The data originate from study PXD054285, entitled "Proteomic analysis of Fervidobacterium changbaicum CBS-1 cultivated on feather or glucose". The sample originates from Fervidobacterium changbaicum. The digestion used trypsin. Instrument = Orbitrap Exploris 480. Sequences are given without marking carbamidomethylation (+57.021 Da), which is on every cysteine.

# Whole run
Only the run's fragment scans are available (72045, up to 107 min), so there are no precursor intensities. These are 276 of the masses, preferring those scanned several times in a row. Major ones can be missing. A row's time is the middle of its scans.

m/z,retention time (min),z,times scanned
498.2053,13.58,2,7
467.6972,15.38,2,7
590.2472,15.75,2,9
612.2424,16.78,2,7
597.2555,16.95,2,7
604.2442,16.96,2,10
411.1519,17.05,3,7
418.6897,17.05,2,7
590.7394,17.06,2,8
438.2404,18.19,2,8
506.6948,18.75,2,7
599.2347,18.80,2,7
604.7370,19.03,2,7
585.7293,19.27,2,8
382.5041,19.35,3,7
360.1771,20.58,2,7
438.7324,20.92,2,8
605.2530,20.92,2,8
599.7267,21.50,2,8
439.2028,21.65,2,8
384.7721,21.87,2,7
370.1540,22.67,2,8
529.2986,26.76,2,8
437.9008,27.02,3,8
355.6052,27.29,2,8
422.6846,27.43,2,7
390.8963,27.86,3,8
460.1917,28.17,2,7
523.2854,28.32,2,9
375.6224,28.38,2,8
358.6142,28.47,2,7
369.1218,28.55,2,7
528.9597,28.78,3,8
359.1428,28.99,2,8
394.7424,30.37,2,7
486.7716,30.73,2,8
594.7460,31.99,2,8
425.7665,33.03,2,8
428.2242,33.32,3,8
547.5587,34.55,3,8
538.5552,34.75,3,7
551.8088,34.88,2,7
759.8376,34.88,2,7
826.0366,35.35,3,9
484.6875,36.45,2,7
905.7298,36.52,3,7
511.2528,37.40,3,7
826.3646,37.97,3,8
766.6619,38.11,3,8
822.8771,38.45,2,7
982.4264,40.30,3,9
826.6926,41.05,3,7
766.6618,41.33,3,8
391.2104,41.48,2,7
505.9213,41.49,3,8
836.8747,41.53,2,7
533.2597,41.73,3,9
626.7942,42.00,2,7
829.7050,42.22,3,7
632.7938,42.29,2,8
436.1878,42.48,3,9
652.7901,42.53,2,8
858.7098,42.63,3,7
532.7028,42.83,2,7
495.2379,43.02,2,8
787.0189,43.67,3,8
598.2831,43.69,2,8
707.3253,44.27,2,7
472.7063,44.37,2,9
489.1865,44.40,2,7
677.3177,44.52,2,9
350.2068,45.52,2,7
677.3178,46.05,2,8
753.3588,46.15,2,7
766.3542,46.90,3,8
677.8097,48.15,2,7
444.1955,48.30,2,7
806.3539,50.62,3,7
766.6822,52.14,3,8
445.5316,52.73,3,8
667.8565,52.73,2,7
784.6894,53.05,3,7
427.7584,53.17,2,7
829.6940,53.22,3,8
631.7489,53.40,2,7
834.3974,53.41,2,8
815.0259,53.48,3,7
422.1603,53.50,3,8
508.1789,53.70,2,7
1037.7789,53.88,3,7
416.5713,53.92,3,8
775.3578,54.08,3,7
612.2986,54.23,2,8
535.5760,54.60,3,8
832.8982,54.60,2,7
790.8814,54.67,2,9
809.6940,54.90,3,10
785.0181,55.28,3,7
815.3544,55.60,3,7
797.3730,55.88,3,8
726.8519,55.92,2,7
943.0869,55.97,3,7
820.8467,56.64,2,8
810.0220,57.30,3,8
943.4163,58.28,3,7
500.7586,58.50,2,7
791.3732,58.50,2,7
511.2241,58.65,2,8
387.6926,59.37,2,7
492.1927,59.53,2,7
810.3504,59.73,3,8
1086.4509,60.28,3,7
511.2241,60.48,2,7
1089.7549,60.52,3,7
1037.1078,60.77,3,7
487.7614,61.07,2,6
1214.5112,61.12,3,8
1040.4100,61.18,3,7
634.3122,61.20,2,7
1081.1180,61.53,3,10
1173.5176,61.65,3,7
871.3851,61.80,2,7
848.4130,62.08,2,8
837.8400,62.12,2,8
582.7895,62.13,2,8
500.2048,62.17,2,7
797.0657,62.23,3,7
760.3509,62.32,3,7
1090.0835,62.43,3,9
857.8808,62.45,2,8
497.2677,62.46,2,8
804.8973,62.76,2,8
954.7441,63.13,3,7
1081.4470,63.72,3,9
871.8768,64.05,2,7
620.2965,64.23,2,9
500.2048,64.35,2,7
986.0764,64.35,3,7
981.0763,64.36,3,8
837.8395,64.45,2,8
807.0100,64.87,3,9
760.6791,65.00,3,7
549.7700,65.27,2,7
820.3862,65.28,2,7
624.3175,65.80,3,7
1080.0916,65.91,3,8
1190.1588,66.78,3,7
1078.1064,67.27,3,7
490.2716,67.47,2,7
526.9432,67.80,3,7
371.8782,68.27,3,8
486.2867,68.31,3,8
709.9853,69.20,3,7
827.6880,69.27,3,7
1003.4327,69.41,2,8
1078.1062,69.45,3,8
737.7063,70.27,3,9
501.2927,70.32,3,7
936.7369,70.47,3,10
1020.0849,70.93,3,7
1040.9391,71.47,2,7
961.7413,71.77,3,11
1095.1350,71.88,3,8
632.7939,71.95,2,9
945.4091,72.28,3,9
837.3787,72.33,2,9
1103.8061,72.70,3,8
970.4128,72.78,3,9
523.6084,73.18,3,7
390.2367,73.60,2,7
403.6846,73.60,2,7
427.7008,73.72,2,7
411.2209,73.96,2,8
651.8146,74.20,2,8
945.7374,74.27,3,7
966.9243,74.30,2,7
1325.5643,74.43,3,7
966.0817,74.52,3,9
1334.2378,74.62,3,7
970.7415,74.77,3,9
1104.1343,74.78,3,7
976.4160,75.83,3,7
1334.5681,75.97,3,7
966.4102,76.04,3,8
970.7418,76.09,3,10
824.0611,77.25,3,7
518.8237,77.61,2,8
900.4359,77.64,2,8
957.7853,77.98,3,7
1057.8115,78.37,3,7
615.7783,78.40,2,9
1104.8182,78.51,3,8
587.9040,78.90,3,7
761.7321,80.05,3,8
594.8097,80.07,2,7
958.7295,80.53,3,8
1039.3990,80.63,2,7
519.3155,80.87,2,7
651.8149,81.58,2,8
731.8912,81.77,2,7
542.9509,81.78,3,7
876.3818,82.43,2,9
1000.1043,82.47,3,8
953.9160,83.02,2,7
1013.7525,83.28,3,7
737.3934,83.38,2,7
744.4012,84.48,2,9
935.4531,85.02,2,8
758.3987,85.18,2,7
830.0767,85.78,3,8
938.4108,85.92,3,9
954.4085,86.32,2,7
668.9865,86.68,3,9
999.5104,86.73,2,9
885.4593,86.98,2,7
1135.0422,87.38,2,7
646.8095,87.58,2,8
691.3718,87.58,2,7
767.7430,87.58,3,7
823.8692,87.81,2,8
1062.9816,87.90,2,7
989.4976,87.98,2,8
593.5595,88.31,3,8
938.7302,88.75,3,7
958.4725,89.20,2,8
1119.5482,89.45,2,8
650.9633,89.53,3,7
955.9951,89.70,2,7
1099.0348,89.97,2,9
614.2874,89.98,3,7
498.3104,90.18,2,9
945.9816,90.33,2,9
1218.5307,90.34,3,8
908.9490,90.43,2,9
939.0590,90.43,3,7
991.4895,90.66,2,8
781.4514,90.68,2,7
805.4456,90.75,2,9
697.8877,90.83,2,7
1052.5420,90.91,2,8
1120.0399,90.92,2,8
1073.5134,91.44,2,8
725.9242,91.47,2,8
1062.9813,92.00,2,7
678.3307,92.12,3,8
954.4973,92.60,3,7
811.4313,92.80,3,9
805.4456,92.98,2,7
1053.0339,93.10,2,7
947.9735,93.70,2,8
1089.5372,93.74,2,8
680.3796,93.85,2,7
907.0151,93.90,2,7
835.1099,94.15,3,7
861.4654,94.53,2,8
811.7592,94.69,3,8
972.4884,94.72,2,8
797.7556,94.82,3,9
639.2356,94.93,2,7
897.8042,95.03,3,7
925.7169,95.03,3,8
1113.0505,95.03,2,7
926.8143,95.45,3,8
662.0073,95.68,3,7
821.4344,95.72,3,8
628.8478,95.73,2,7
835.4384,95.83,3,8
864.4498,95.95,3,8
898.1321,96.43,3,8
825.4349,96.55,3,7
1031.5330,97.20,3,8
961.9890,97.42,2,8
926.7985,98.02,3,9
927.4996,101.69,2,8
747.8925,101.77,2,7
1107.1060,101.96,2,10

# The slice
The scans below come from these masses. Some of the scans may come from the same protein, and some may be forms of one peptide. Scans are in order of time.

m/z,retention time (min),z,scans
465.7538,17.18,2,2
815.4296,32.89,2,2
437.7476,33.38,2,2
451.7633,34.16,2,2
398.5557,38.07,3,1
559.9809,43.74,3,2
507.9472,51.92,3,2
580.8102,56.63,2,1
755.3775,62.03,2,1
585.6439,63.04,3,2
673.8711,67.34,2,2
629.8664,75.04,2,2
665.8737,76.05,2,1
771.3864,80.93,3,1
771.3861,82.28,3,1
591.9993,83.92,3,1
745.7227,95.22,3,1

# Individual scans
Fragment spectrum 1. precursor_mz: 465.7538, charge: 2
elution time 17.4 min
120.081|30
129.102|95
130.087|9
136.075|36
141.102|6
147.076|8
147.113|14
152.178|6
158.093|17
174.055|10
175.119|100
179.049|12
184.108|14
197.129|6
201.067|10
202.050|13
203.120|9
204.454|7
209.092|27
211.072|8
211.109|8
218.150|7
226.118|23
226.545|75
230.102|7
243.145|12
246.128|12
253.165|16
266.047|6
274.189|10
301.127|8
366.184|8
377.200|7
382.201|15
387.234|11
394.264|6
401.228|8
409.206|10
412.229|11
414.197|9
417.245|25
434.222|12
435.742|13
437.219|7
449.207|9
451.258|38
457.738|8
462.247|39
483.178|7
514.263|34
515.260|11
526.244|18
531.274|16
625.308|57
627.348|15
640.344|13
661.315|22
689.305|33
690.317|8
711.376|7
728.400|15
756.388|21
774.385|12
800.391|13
Assigned peaks: y1-17 (158.093), y1 (175.119), b2-17 (253.165), y3 (417.245), b4 (514.263), b5 (627.348), y5 (661.315), b6 (756.388)
Rank 1: RIDEIER
Reliability: 90%
Next best: none

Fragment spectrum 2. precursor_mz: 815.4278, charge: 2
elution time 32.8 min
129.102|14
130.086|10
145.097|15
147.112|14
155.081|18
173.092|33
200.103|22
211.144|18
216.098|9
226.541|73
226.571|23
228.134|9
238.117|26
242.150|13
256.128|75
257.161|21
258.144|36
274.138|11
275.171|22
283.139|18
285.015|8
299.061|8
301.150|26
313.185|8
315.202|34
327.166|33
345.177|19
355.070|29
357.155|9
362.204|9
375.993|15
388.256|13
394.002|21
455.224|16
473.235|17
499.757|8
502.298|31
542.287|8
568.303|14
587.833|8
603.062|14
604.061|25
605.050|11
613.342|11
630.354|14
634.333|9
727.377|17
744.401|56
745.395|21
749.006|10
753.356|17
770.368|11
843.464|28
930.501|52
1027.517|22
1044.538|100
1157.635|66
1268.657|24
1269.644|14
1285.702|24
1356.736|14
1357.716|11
Assigned peaks: y1-18 (129.102), y1-17 (130.086), a2 (145.097), y1 (147.112), b2-18 (155.081), b2 (173.092), int(AQ) (200.103), int(LN) (228.134), int(QL) (242.150), b3-18 (256.128), y2-18 (257.161), y2-17 (258.144), b3 (274.138), y2 (275.171), int(TAQ-18) (283.139), int(TAQ) (301.150), int(AQL) (313.185), b4-18 (327.166), b4 (345.177), y3 (388.256), b5-18 (455.224), b5 (473.235), y4 (502.298), b6-18 (568.303), y5 (630.354), y11-18^2 (634.333), y6-17 (727.377), y6 (744.401), b8-17 (770.368), y7 (843.464), y8 (930.501), y9-17 (1027.517), y9 (1044.538), y10 (1157.635), y11-17 (1268.657), y11 (1285.702), y12 (1356.736)
Rank 1: ATTAQLNSVNQNIQK
Reliability: 99%
Next best: none

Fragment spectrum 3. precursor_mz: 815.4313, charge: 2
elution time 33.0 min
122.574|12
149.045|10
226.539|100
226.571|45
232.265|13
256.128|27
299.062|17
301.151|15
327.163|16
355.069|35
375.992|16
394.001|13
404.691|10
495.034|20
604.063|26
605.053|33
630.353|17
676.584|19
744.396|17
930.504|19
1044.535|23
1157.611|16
Same precursor as scan 2 and at about the same time. Recurring here: that scan's y5, y6, y8, y9 and y10.
Assigned peaks: b3-18 (256.128), int(TAQ) (301.151), b4-18 (327.163), y5 (630.353), y6 (744.396), y8 (930.504), y9 (1044.535), y10 (1157.611)
Rank 1: ATTAQLNSVNQNIQK
Reliability: 90%
Next best: none

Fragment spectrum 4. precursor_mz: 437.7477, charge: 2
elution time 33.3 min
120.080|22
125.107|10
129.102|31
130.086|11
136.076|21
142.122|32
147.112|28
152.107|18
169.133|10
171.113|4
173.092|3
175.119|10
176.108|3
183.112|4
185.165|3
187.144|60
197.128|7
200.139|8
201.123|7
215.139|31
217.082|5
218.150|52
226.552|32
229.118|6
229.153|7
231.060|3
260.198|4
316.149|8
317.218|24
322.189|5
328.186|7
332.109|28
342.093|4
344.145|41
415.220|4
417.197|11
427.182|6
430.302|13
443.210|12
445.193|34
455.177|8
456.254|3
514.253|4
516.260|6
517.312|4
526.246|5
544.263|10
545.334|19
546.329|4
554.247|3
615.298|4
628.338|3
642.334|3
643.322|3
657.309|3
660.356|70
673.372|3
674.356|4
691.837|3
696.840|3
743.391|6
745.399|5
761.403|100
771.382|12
Assigned peaks: y1-18 (129.102), y1-17 (130.086), y1 (147.112), int(VA) (171.113), a2 (187.144), b2-18 (197.128), y2-18 (200.139), y2-17 (201.123), b2 (215.139), int(TD) (217.082), y2 (218.150), int(DL) (229.118), int(DD) (231.060), y3 (317.218), int(DLV) (328.186), int(TDD) (332.109), int(DDL) (344.145), a4 (417.197), b4-18 (427.182), y4 (430.302), int(DDLV) (443.210), b4 (445.193), y5 (545.334), y6 (660.356), y7-18 (743.391), y7 (761.403)
Rank 1: LTDDLVAK
Reliability: 99%
Next best: none

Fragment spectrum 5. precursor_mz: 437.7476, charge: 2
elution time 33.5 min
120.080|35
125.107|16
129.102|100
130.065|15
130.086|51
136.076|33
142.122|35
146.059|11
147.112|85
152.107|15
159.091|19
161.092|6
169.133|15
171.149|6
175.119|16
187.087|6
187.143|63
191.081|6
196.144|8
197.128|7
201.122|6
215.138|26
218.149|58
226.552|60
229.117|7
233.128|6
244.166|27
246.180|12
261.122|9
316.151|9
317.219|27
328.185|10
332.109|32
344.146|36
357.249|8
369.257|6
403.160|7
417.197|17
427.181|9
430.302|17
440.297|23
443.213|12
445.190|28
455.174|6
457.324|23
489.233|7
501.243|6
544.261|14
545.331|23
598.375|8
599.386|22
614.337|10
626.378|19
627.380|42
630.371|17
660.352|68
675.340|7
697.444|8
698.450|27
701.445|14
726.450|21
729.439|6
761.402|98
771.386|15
The same precursor as scan 4 and at about the same time. The peaks in common include that scan's b4, y1, y2, y3, y4, y5, y6 and y7.
Assigned peaks: y1-18 (129.102), y1-17 (130.086), y1 (147.112), a2 (187.143), b2-18 (197.128), y2-17 (201.122), b2 (215.138), y2 (218.149), y3 (317.219), int(DLV) (328.185), int(TDD) (332.109), int(DDL) (344.146), a4 (417.197), b4-18 (427.181), y4 (430.302), int(DDLV) (443.213), b4 (445.190), y5 (545.331), y6 (660.352), y7 (761.402)
Rank 1: LTDDLVAK
Reliability: 99%
Next best: none

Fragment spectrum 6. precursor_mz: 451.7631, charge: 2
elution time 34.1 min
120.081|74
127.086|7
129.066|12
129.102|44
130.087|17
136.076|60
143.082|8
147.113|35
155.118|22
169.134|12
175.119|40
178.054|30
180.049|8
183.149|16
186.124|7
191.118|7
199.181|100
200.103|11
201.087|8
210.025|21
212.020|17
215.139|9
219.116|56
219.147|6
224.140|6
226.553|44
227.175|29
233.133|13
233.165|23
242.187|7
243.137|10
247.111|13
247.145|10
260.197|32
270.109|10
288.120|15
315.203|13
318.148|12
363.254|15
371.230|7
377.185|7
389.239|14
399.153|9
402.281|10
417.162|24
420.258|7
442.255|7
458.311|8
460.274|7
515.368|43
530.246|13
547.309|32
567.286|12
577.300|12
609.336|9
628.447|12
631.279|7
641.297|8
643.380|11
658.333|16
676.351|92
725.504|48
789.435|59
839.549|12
Assigned peaks: y1-18 (129.102), y1-17 (130.087), y1 (147.113), a2 (199.181), b2 (227.175), y2-18 (242.187), y2 (260.197), int(ESA-18) (270.109), int(ESA) (288.120), y3-18 (371.230), y3 (389.239), int(ESAE) (417.162), y4 (460.274), y5 (547.309), y6 (676.351), y7 (789.435)
Rank 1: ILESAEIK
Reliability: 99%
Next best: none
Likely also present: M[Oxidation]VAAGANPILVKR, charge 3, m/z 452.60; its peaks: y1 (175.119), b2 (247.111), b3 (318.148), y3 (402.281), y4 (515.368), y5 (628.447), y6 (725.504), y7 (839.549)

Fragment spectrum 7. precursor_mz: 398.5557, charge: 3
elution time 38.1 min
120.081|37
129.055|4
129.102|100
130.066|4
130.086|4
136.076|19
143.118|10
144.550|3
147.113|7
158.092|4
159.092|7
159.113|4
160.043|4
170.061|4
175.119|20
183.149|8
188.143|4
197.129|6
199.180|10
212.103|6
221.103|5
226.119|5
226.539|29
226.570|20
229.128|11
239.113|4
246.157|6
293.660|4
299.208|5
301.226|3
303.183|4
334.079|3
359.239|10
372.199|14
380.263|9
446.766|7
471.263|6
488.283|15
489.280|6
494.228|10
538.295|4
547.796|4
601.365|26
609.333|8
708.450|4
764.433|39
Assigned peaks: imm Y (136.076), y1-17 (158.092), a2 (159.113), y1 (175.119), y2-17 (229.128), y2 (246.157), y3 (359.239), y7^2 (446.766), y4 (488.283), int(SDKY) (494.228), y9^2 (547.796), y5 (601.365), y6 (764.433)
Rank 1: VSDKYIELAR
Reliability: 99%
Next best: none

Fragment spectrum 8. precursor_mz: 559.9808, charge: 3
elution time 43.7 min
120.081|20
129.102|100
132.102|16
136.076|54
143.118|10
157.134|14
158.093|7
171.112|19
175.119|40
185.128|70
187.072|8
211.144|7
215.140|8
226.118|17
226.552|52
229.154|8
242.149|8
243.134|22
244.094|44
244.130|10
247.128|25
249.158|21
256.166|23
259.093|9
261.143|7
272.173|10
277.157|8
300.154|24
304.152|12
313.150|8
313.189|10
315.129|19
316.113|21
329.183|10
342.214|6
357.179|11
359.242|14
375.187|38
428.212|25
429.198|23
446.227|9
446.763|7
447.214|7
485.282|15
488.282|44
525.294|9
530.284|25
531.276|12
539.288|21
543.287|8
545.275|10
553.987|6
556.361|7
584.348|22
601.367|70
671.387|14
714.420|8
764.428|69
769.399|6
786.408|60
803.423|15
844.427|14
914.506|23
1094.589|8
Relative to scan 7, the neutral mass is about 484.28 Da heavier. Recurring here: that scan's y1, y3, y4, y5, y6 and y7^2.
Assigned peaks: imm Y (136.076), y1-17 (158.093), y1 (175.119), int(LQS) (329.183), y3-17 (342.214), y3 (359.242), y7^2 (446.763), b4 (485.282), y4 (488.282), b9-18^2 (530.284), b9^2 (539.288), b5 (584.348), y5 (601.367), b6 (671.387), y6 (764.428), b7 (786.408), b8 (914.506), y9 (1094.589)
Rank 1: RLQSVSDKYIELAR
Reliability: 99%
Next best: none

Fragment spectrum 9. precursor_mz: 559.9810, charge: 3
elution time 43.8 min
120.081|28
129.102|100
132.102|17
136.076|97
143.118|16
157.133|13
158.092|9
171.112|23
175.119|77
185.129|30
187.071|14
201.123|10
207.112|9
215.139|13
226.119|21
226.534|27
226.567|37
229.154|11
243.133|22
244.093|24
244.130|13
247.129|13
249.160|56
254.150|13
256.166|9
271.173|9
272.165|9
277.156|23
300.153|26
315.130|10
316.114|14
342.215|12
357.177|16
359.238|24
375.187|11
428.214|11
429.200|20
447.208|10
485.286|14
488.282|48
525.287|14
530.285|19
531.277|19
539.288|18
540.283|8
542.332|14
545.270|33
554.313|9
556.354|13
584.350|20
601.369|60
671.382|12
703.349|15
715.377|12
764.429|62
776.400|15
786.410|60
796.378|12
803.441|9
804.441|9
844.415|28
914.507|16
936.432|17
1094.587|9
The same precursor as scan 8 and at about the same time. Recurring here: scan 8's b8, b9^2, y1, y3, y4, y5, y6 and y9.
Assigned peaks: imm Y (136.076), y1-17 (158.092), y1 (175.119), y3-17 (342.215), y3 (359.238), b4 (485.286), y4 (488.282), b9-18^2 (530.285), b9^2 (539.288), a5 (556.354), b5 (584.350), y5 (601.369), b6 (671.382), y6 (764.429), b7 (786.410), b8 (914.507), y9 (1094.587)
Rank 1: RLQSVSDKYIELAR
Reliability: 99%
Next best: none

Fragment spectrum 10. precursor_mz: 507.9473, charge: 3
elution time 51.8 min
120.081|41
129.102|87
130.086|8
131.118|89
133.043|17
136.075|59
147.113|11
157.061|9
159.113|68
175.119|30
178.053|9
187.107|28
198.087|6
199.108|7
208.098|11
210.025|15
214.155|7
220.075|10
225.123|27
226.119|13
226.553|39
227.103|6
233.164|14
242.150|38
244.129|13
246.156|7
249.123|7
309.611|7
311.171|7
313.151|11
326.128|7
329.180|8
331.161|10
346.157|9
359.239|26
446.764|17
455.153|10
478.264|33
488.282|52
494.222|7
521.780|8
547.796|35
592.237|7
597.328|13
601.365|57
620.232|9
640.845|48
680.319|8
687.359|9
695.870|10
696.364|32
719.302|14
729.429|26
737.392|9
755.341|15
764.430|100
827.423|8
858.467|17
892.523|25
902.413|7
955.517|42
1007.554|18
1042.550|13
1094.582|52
Against scan 8, this peptide measures about 156.10 Da lighter. The peaks in common include scan 8's y1, y3, y4, y5, y6, y7^2 and y9. Moved by the same mass: that scan's b4 to 329.180 (b3 here).
Assigned peaks: imm Y (136.075), int(SV-28) (159.113), y1 (175.119), int(SV) (187.107), a2 (214.155), b2-17 (225.123), b2 (242.150), int(DK) (244.129), y2 (246.156), b3-18 (311.171), int(SDK-18) (313.151), b3 (329.180), int(SDK) (331.161), y3 (359.239), y7^2 (446.764), y4 (488.282), int(SDKY) (494.222), y9^2 (547.796), y10^2 (597.328), y5 (601.365), y11^2 (640.845), y12-18^2 (695.870), y12-17^2 (696.364), y6 (764.430), y7 (892.523), y8 (1007.554), y9 (1094.582)
Rank 1: LQSVSDKYIELAR
Reliability: 99%
Next best: none

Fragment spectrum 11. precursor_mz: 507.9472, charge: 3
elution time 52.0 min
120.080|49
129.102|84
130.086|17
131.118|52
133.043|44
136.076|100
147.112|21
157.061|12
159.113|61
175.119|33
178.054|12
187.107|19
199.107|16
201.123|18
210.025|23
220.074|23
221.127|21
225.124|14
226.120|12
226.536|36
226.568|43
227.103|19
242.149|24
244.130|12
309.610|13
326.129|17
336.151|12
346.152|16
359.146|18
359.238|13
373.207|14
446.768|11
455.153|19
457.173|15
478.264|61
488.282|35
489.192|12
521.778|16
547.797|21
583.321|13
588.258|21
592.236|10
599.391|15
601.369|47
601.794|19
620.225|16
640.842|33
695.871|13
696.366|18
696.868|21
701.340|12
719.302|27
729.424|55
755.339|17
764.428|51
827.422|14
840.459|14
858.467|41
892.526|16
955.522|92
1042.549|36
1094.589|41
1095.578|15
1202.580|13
Same precursor as scan 10 and at about the same time. Recurring here: that scan's y4, y5, y6, y7, y7^2, y9, y9^2 and y11^2.
Assigned peaks: imm Y (136.076), y1 (175.119), b2-17 (225.124), b2 (242.149), y3 (359.238), y7^2 (446.768), y4 (488.282), y9^2 (547.797), y5 (601.369), y11^2 (640.842), y12-18^2 (695.871), y12-17^2 (696.366), y12-17^2 13C (696.868), y6 (764.428), y7 (892.526), y9 (1094.589)
Rank 1: LQSVSDKYIELAR
Reliability: 99%
Next best: none

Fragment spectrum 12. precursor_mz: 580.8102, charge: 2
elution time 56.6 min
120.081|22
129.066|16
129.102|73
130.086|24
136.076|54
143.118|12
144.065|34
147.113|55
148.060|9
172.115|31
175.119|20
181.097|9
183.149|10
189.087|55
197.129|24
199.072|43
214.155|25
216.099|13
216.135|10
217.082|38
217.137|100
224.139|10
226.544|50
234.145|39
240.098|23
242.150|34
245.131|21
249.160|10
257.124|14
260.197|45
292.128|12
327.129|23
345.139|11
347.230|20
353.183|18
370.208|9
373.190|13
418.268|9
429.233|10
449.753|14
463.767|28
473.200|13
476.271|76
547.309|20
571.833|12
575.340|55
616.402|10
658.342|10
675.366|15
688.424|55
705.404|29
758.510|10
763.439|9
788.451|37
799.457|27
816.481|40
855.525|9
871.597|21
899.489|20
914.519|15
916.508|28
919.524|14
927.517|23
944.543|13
Assigned peaks: y1-18 (129.102), y1-17 (130.086), y1 (147.113), a2 (189.087), b2-18 (199.072), b2 (217.082), y2 (260.197), b3-18 (327.129), b3 (345.139), int(QQL) (370.208), int(LVSE) (429.233), y8-18^2 (463.767), b4 (473.200), y4 (476.271), y5 (575.340), y6 (688.424), y7-17 (799.457), y7 (816.481), y8-17 (927.517), y8 (944.543)
Rank 1: DTQQLVSELK
Reliability: 99%
Next best: none
Likely also present: MLQLQAEISK, charge 2, m/z 580.82; its peaks: y2 (234.145), b2 (245.131), y3 (347.230), b3 (373.190), y5 (547.309), y6 (675.366), y7 (788.451), y8 (916.508)

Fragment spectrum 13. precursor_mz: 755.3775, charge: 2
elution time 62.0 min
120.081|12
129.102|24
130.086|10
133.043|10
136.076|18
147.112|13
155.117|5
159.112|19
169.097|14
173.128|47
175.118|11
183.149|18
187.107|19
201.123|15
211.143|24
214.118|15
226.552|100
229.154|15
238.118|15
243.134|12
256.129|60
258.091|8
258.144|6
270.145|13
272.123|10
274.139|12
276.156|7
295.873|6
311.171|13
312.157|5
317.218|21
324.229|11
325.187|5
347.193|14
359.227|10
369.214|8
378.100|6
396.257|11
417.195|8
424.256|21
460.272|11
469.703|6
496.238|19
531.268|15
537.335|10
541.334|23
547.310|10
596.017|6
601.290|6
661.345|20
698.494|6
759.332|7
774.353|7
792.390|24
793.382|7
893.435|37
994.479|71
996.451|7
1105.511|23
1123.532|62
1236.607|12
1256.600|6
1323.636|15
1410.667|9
Assigned peaks: y1-18 (129.102), y1-17 (130.086), y1 (147.112), a2 (159.112), b2-18 (169.097), int(SI-28) (173.128), b2 (187.107), int(SI) (201.123), int(IE) (243.134), b3-18 (256.129), y2-18 (258.144), b3 (274.139), y2 (276.156), y3 (347.193), b4-18 (369.214), int(SSIE) (417.195), y4 (460.272), y5 (547.310), y6 (661.345), y7 (792.390), y8 (893.435), y9 (994.479), y10-18 (1105.511), y10 (1123.532), y11 (1236.607), y12 (1323.636), y13 (1410.667)
Rank 1: VSSIETTMNSLAEK
Reliability: 99%
Next best: none

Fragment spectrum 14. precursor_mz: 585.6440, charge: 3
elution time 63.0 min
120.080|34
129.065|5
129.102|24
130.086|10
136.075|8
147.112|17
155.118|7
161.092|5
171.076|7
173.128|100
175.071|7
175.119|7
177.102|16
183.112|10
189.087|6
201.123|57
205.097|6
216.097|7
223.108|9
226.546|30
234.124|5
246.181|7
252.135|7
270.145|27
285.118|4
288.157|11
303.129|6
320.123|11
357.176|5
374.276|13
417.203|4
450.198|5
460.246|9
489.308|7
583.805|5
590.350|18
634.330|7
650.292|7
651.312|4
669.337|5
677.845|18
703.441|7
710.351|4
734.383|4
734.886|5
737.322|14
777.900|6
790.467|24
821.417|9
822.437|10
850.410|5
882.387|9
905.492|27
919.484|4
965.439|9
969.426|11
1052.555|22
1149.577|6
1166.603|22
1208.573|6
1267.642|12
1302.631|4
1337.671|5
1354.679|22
Assigned peaks: imm F (120.080), y1-18 (129.102), y1-17 (130.086), y1 (147.112), int(ST-28) (161.092), int(ST-18) (171.076), a2 (173.128), int(SS) (175.071), b2-18 (183.112), int(ST) (189.087), b2 (201.123), int(TN) (216.097), y2 (246.181), b3-18 (270.145), int(STN-18) (285.118), b3 (288.157), int(STN) (303.129), y3 (374.276), int(STNF) (450.198), y4 (489.308), y10^2 (583.805), y5 (590.350), y11^2 (634.330), y12-17^2 (669.337), y12^2 (677.845), y6 (703.441), y13^2 (734.383), y13^2 13C (734.886), y14^2 (777.900), y7 (790.467), y15^2 (821.417), y8 (905.492), y9 (1052.555), y10-17 (1149.577), y10 (1166.603), y11 (1267.642), y12-17 (1337.671), y12 (1354.679)
Rank 1: ISSISTNFDSLTDKVK
Reliability: 99%
Next best: none

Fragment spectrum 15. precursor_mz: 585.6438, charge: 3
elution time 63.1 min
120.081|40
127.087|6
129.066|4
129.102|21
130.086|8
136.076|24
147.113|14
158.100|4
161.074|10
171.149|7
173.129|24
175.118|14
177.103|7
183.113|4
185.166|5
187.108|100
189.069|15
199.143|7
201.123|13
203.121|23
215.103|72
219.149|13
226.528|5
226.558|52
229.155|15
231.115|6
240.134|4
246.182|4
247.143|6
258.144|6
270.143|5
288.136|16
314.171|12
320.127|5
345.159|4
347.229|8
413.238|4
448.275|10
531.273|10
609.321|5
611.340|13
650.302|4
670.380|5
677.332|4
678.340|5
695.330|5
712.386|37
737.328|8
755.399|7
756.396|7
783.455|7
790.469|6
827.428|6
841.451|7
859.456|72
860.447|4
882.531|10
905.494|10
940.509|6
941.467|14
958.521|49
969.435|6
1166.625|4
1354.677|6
Same precursor as scan 14 and at about the same time. Recurring here: scan 14's b2, y1, y2, y7, y8 and y12.
Assigned peaks: imm F (120.081), y1-18 (129.102), y1-17 (130.086), y1 (147.113), a2 (173.129), b2-18 (183.113), b2 (201.123), y2-17 (229.155), y2 (246.182), b3-18 (270.143), y7 (790.469), y8 (905.494), y12 (1354.677)
Rank 1: ISSISTNFDSLTDKVK
Reliability: 90%
Next best: none

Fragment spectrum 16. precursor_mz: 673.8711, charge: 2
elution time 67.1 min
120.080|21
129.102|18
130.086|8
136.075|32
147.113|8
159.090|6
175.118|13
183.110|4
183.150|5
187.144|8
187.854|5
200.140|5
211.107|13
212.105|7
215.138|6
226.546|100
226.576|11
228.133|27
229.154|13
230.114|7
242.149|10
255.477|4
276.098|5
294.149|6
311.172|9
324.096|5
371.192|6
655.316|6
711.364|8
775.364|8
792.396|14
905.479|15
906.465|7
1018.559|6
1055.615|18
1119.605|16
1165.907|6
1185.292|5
Assigned peaks: y1-18 (129.102), y1-17 (130.086), y1 (147.113), a2 (200.140), b2-17 (211.107), b2 (228.133), y2 (294.149), b3-18 (311.172), int(LQE) (371.192), y6-17 (775.364), y6 (792.396), y7 (905.479), y8 (1018.559), y9-64 (1055.615), y9 (1119.605)
Rank 1: VQTLLQEIQM[Oxidation]K
Reliability: 99%
Next best: none

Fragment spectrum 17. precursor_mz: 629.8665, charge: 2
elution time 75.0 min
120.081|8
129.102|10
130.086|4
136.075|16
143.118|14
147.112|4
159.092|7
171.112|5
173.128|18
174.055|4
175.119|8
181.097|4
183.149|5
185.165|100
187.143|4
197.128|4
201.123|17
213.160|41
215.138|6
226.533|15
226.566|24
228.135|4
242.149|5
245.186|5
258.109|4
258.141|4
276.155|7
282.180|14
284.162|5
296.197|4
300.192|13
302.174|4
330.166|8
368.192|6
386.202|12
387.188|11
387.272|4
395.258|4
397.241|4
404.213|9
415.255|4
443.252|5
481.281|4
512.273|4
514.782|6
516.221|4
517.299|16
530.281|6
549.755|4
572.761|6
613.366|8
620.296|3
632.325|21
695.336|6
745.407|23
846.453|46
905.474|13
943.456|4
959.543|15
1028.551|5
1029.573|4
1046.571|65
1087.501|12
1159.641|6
Assigned peaks: y1-18 (129.102), y1-17 (130.086), y1 (147.112), int(LS-28) (173.128), a2 (185.165), int(LT-28) (187.143), int(LT-18) (197.128), int(LS) (201.123), b2 (213.160), int(LT) (215.138), int(IQ) (242.149), int(QE) (258.109), y2-18 (258.141), y2 (276.155), b3-18 (282.180), b3 (300.192), int(TLD) (330.166), y3-18 (386.202), y3-17 (387.188), y3 (404.213), int(LSLT) (415.255), int(LTLD) (443.252), y9-18^2 (514.782), y4 (517.299), y5 (632.325), y6 (745.407), y7 (846.453), y8 (959.543), y9-18 (1028.551), y9 (1046.571), y10 (1159.641)
Rank 1: VLSLTLDIQEK
Reliability: 99%
Next best: none

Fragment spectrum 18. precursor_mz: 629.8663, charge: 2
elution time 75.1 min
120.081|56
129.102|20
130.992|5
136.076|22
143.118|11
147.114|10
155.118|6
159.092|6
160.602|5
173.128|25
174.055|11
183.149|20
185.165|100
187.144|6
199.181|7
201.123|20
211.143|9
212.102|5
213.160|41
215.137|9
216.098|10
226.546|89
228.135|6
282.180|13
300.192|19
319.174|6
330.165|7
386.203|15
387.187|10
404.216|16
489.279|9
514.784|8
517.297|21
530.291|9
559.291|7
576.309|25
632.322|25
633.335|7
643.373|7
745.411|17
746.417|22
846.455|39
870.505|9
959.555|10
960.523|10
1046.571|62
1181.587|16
Same precursor as scan 17 and at about the same time. Shared peaks include scan 17's y1, y3, y4, y5, y6, y7, y8 and y9.
Assigned peaks: y1-18 (129.102), y1 (147.114), int(LS-28) (173.128), a2 (185.165), int(LT-28) (187.144), int(LS) (201.123), b2 (213.160), int(LT) (215.137), b3-18 (282.180), b3 (300.192), int(TLD) (330.165), y3-18 (386.203), y3-17 (387.187), y3 (404.216), y9-18^2 (514.784), y4 (517.297), y5 (632.322), y6 (745.411), y7 (846.455), y8 (959.555), y9 (1046.571)
Rank 1: VLSLTLDIQEK
Reliability: 99%
Next best: none

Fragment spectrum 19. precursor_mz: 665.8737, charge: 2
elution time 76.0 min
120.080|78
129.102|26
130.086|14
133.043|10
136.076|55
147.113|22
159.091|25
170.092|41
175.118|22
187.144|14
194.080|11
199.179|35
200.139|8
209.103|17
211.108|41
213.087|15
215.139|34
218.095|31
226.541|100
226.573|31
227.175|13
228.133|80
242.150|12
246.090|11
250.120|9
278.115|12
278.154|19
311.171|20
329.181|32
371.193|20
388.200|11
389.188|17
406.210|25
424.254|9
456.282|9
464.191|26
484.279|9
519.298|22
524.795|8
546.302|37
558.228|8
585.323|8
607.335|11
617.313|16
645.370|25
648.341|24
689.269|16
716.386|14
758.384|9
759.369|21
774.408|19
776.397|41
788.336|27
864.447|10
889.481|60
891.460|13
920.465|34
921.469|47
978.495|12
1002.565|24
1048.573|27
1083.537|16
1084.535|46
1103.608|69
Against scan 16, this peptide measures about 15.99 Da lighter. Recurring here: scan 16's b2 and y1. Shifted by that mass: that scan's y2 to 278.154, y6 to 776.397, y7 to 889.481, y8 to 1002.565, y9 to 1103.608.
Assigned peaks: y1-18 (129.102), y1-17 (130.086), y1 (147.113), a2 (200.139), b2-17 (211.108), b2 (228.133), y2 (278.154), b3-18 (311.171), b3 (329.181), int(LQE) (371.193), y3-18 (388.200), y3-17 (389.188), y3 (406.210), b4-18 (424.254), int(QTLL) (456.282), int(LLQE) (484.279), y4 (519.298), y10-18^2 (607.335), y5 (648.341), y6-18 (758.384), y6-17 (759.369), y6 (776.397), y7 (889.481), y8 (1002.565), y9 (1103.608)
Rank 1: VQTLLQEIQMK
Reliability: 99%
Next best: none

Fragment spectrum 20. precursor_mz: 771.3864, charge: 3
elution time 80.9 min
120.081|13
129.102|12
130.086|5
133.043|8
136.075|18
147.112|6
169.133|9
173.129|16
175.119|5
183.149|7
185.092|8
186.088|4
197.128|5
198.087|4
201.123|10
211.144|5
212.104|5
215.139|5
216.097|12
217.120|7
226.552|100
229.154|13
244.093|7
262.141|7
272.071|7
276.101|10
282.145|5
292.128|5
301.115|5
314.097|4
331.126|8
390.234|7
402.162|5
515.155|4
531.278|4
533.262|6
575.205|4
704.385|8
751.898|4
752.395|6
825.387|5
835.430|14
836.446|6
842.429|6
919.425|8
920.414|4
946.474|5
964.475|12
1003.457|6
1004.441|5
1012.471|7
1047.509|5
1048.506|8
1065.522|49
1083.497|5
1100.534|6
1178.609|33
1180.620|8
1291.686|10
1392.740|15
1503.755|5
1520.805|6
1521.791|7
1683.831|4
Assigned peaks: y1-18 (129.102), y1-17 (130.086), imm Y (136.075), y1 (147.112), a2 (173.129), int(AN) (186.088), int(TL-18) (197.128), int(SQ-18) (198.087), b2 (201.123), int(TL) (215.139), int(SQ) (216.097), int(QD) (244.093), y2 (262.141), int(YQ) (292.128), int(DAN) (301.115), int(SQD) (331.126), y3 (390.234), int(SQDA) (402.162), y9^2 (533.262), y6 (704.385), y13-18^2 (751.898), y13-17^2 (752.395), y7 (835.430), y14^2 (842.429), b8 (920.414), y8-18 (946.474), y8 (964.475), b9-18 (1003.457), b9-17 (1004.441), y9-18 (1047.509), y9-17 (1048.506), y9 (1065.522), y10 (1178.609), y11 (1291.686), y12 (1392.740), y13-17 (1503.755), y13 (1520.805), y14 (1683.831)
Rank 1: LSQDANYQTLITEMNSLKDK
Reliability: 99%
Next best: none

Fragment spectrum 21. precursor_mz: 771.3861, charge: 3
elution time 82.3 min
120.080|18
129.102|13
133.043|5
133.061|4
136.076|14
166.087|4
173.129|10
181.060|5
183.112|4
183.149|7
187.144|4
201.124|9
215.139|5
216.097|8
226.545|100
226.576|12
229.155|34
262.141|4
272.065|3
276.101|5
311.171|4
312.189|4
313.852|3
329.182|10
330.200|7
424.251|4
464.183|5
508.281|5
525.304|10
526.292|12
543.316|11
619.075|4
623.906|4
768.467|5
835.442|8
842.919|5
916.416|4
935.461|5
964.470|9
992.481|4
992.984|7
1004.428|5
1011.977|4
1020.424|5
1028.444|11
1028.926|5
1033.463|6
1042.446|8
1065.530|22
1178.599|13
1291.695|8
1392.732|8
Same precursor as scan 20. The peaks in common include scan 20's b2, y2, y7, y8, y9, y10, y11 and y12.
Assigned peaks: y1-18 (129.102), imm Y (136.076), a2 (173.129), b2-18 (183.112), b2 (201.124), y2 (262.141), b3-18 (311.171), b3 (329.182), y7 (835.442), y8 (964.470), y17^2 (992.481), y17^2 13C (992.984), b9-17 (1004.428), y9 (1065.530), y10 (1178.599), y11 (1291.695), y12 (1392.732)
Rank 1: LSQDANYQTLITEMNSLKDK
Reliability: 90%
Next best: none

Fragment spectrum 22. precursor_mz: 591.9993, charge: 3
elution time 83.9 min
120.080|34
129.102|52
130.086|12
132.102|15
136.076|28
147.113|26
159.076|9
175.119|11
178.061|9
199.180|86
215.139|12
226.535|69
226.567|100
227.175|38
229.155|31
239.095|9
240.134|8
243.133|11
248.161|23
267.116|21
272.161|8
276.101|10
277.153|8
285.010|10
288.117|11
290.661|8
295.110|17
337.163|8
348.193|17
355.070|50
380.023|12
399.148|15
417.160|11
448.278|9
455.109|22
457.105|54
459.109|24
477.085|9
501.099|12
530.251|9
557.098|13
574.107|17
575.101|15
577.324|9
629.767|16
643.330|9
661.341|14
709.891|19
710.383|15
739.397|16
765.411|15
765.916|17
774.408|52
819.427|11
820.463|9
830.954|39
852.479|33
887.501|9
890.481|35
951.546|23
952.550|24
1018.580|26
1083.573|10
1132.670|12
Assigned peaks: y1-18 (129.102), y1-17 (130.086), y1 (147.113), a2 (199.180), b2 (227.175), y2 (248.161), int(ESA) (288.117), int(ESAE) (417.160), y4 (448.278), y5 (577.324), b6 (643.330), y13^2 (709.891), y14-18^2 (765.411), y14-18^2 13C (765.916), y14^2 (774.408), y15^2 (830.954), prec^2 (887.501), y8 (890.481), y9 (1018.580)
Rank 1: ILESAEIKALEESLTK
Reliability: 99%
Next best: none

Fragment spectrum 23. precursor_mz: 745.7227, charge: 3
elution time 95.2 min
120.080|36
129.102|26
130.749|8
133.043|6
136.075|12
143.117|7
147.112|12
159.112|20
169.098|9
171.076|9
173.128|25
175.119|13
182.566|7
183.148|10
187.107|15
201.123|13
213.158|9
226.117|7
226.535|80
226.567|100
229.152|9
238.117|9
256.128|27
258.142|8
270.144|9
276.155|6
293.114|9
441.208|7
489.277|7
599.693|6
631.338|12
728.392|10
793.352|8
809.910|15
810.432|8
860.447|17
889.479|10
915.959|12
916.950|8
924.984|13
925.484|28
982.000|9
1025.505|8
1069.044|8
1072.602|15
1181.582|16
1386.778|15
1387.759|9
Against scan 13, this peptide measures about 725.41 Da heavier. Recurring here: scan 13's b2, y1 and y2. Shifted by that mass: scan 13's y3 to 1072.602 (y9 here), y6 to 1386.778 (y12 here).
Assigned peaks: y1-18 (129.102), y1 (147.112), a2 (159.112), b2-18 (169.098), b2 (187.107), b3-18 (256.128), y2-18 (258.142), y2 (276.155), y5 (631.338), y15^2 (860.447), y16-18^2 (915.959), y16^2 (924.984), y16^2 13C (925.484), y9 (1072.602), y12 (1386.778)
Rank 1: VSSIETTMNSLAEKLNQLEK
Reliability: 90%
Next best: none

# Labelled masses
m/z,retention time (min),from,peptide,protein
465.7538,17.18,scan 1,RIDEIER,SLH domain-containing protein (A0ABX5QR12)
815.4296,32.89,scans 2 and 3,ATTAQLNSVNQNIQK,SLH domain-containing protein (A0ABX5QR12)
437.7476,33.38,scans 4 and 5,LTDDLVAK,SLH domain-containing protein (A0ABX5QR12)
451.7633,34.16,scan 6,ILESAEIK,SLH domain-containing protein (A0ABX5QR12)
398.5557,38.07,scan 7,VSDKYIELAR,SLH domain-containing protein (A0ABX5QR12)
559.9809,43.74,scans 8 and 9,RLQSVSDKYIELAR,SLH domain-containing protein (A0ABX5QR12)
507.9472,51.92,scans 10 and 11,LQSVSDKYIELAR,SLH domain-containing protein (A0ABX5QR12)
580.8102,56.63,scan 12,DTQQLVSELK,SLH domain-containing protein (A0ABX5QR12)
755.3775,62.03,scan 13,VSSIETTMNSLAEK,SLH domain-containing protein (A0ABX5QR12)
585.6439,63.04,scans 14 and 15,ISSISTNFDSLTDKVK,SLH domain-containing protein (A0ABX5QR12)
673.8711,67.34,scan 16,VQTLLQEIQM[Oxidation]K,SLH domain-containing protein (A0ABX5QR12)
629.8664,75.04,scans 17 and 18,VLSLTLDIQEK,SLH domain-containing protein (A0ABX5QR12)
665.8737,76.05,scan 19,VQTLLQEIQMK,SLH domain-containing protein (A0ABX5QR12)
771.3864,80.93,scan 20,LSQDANYQTLITEMNSLKDK,SLH domain-containing protein (A0ABX5QR12)
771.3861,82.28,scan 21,LSQDANYQTLITEMNSLKDK,SLH domain-containing protein (A0ABX5QR12)
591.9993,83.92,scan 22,ILESAEIKALEESLTK,SLH domain-containing protein (A0ABX5QR12)
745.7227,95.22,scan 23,VSSIETTMNSLAEKLNQLEK,SLH domain-containing protein (A0ABX5QR12)

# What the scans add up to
- Scans 1, 2, 3, 4, 5, 6, 7, 8, 9, 10, 11, 12, 13, 14, 15, 16, 17, 18, 19, 20, 21, 22 and 23: 15 peptides of SLH domain-containing protein (CBS1_02230, A0ABX5QR12). These scans cover residues 385-394, 407-442, 483-493, 496-524, 532-551, 563-588 and 665-680 of its 1020 residues.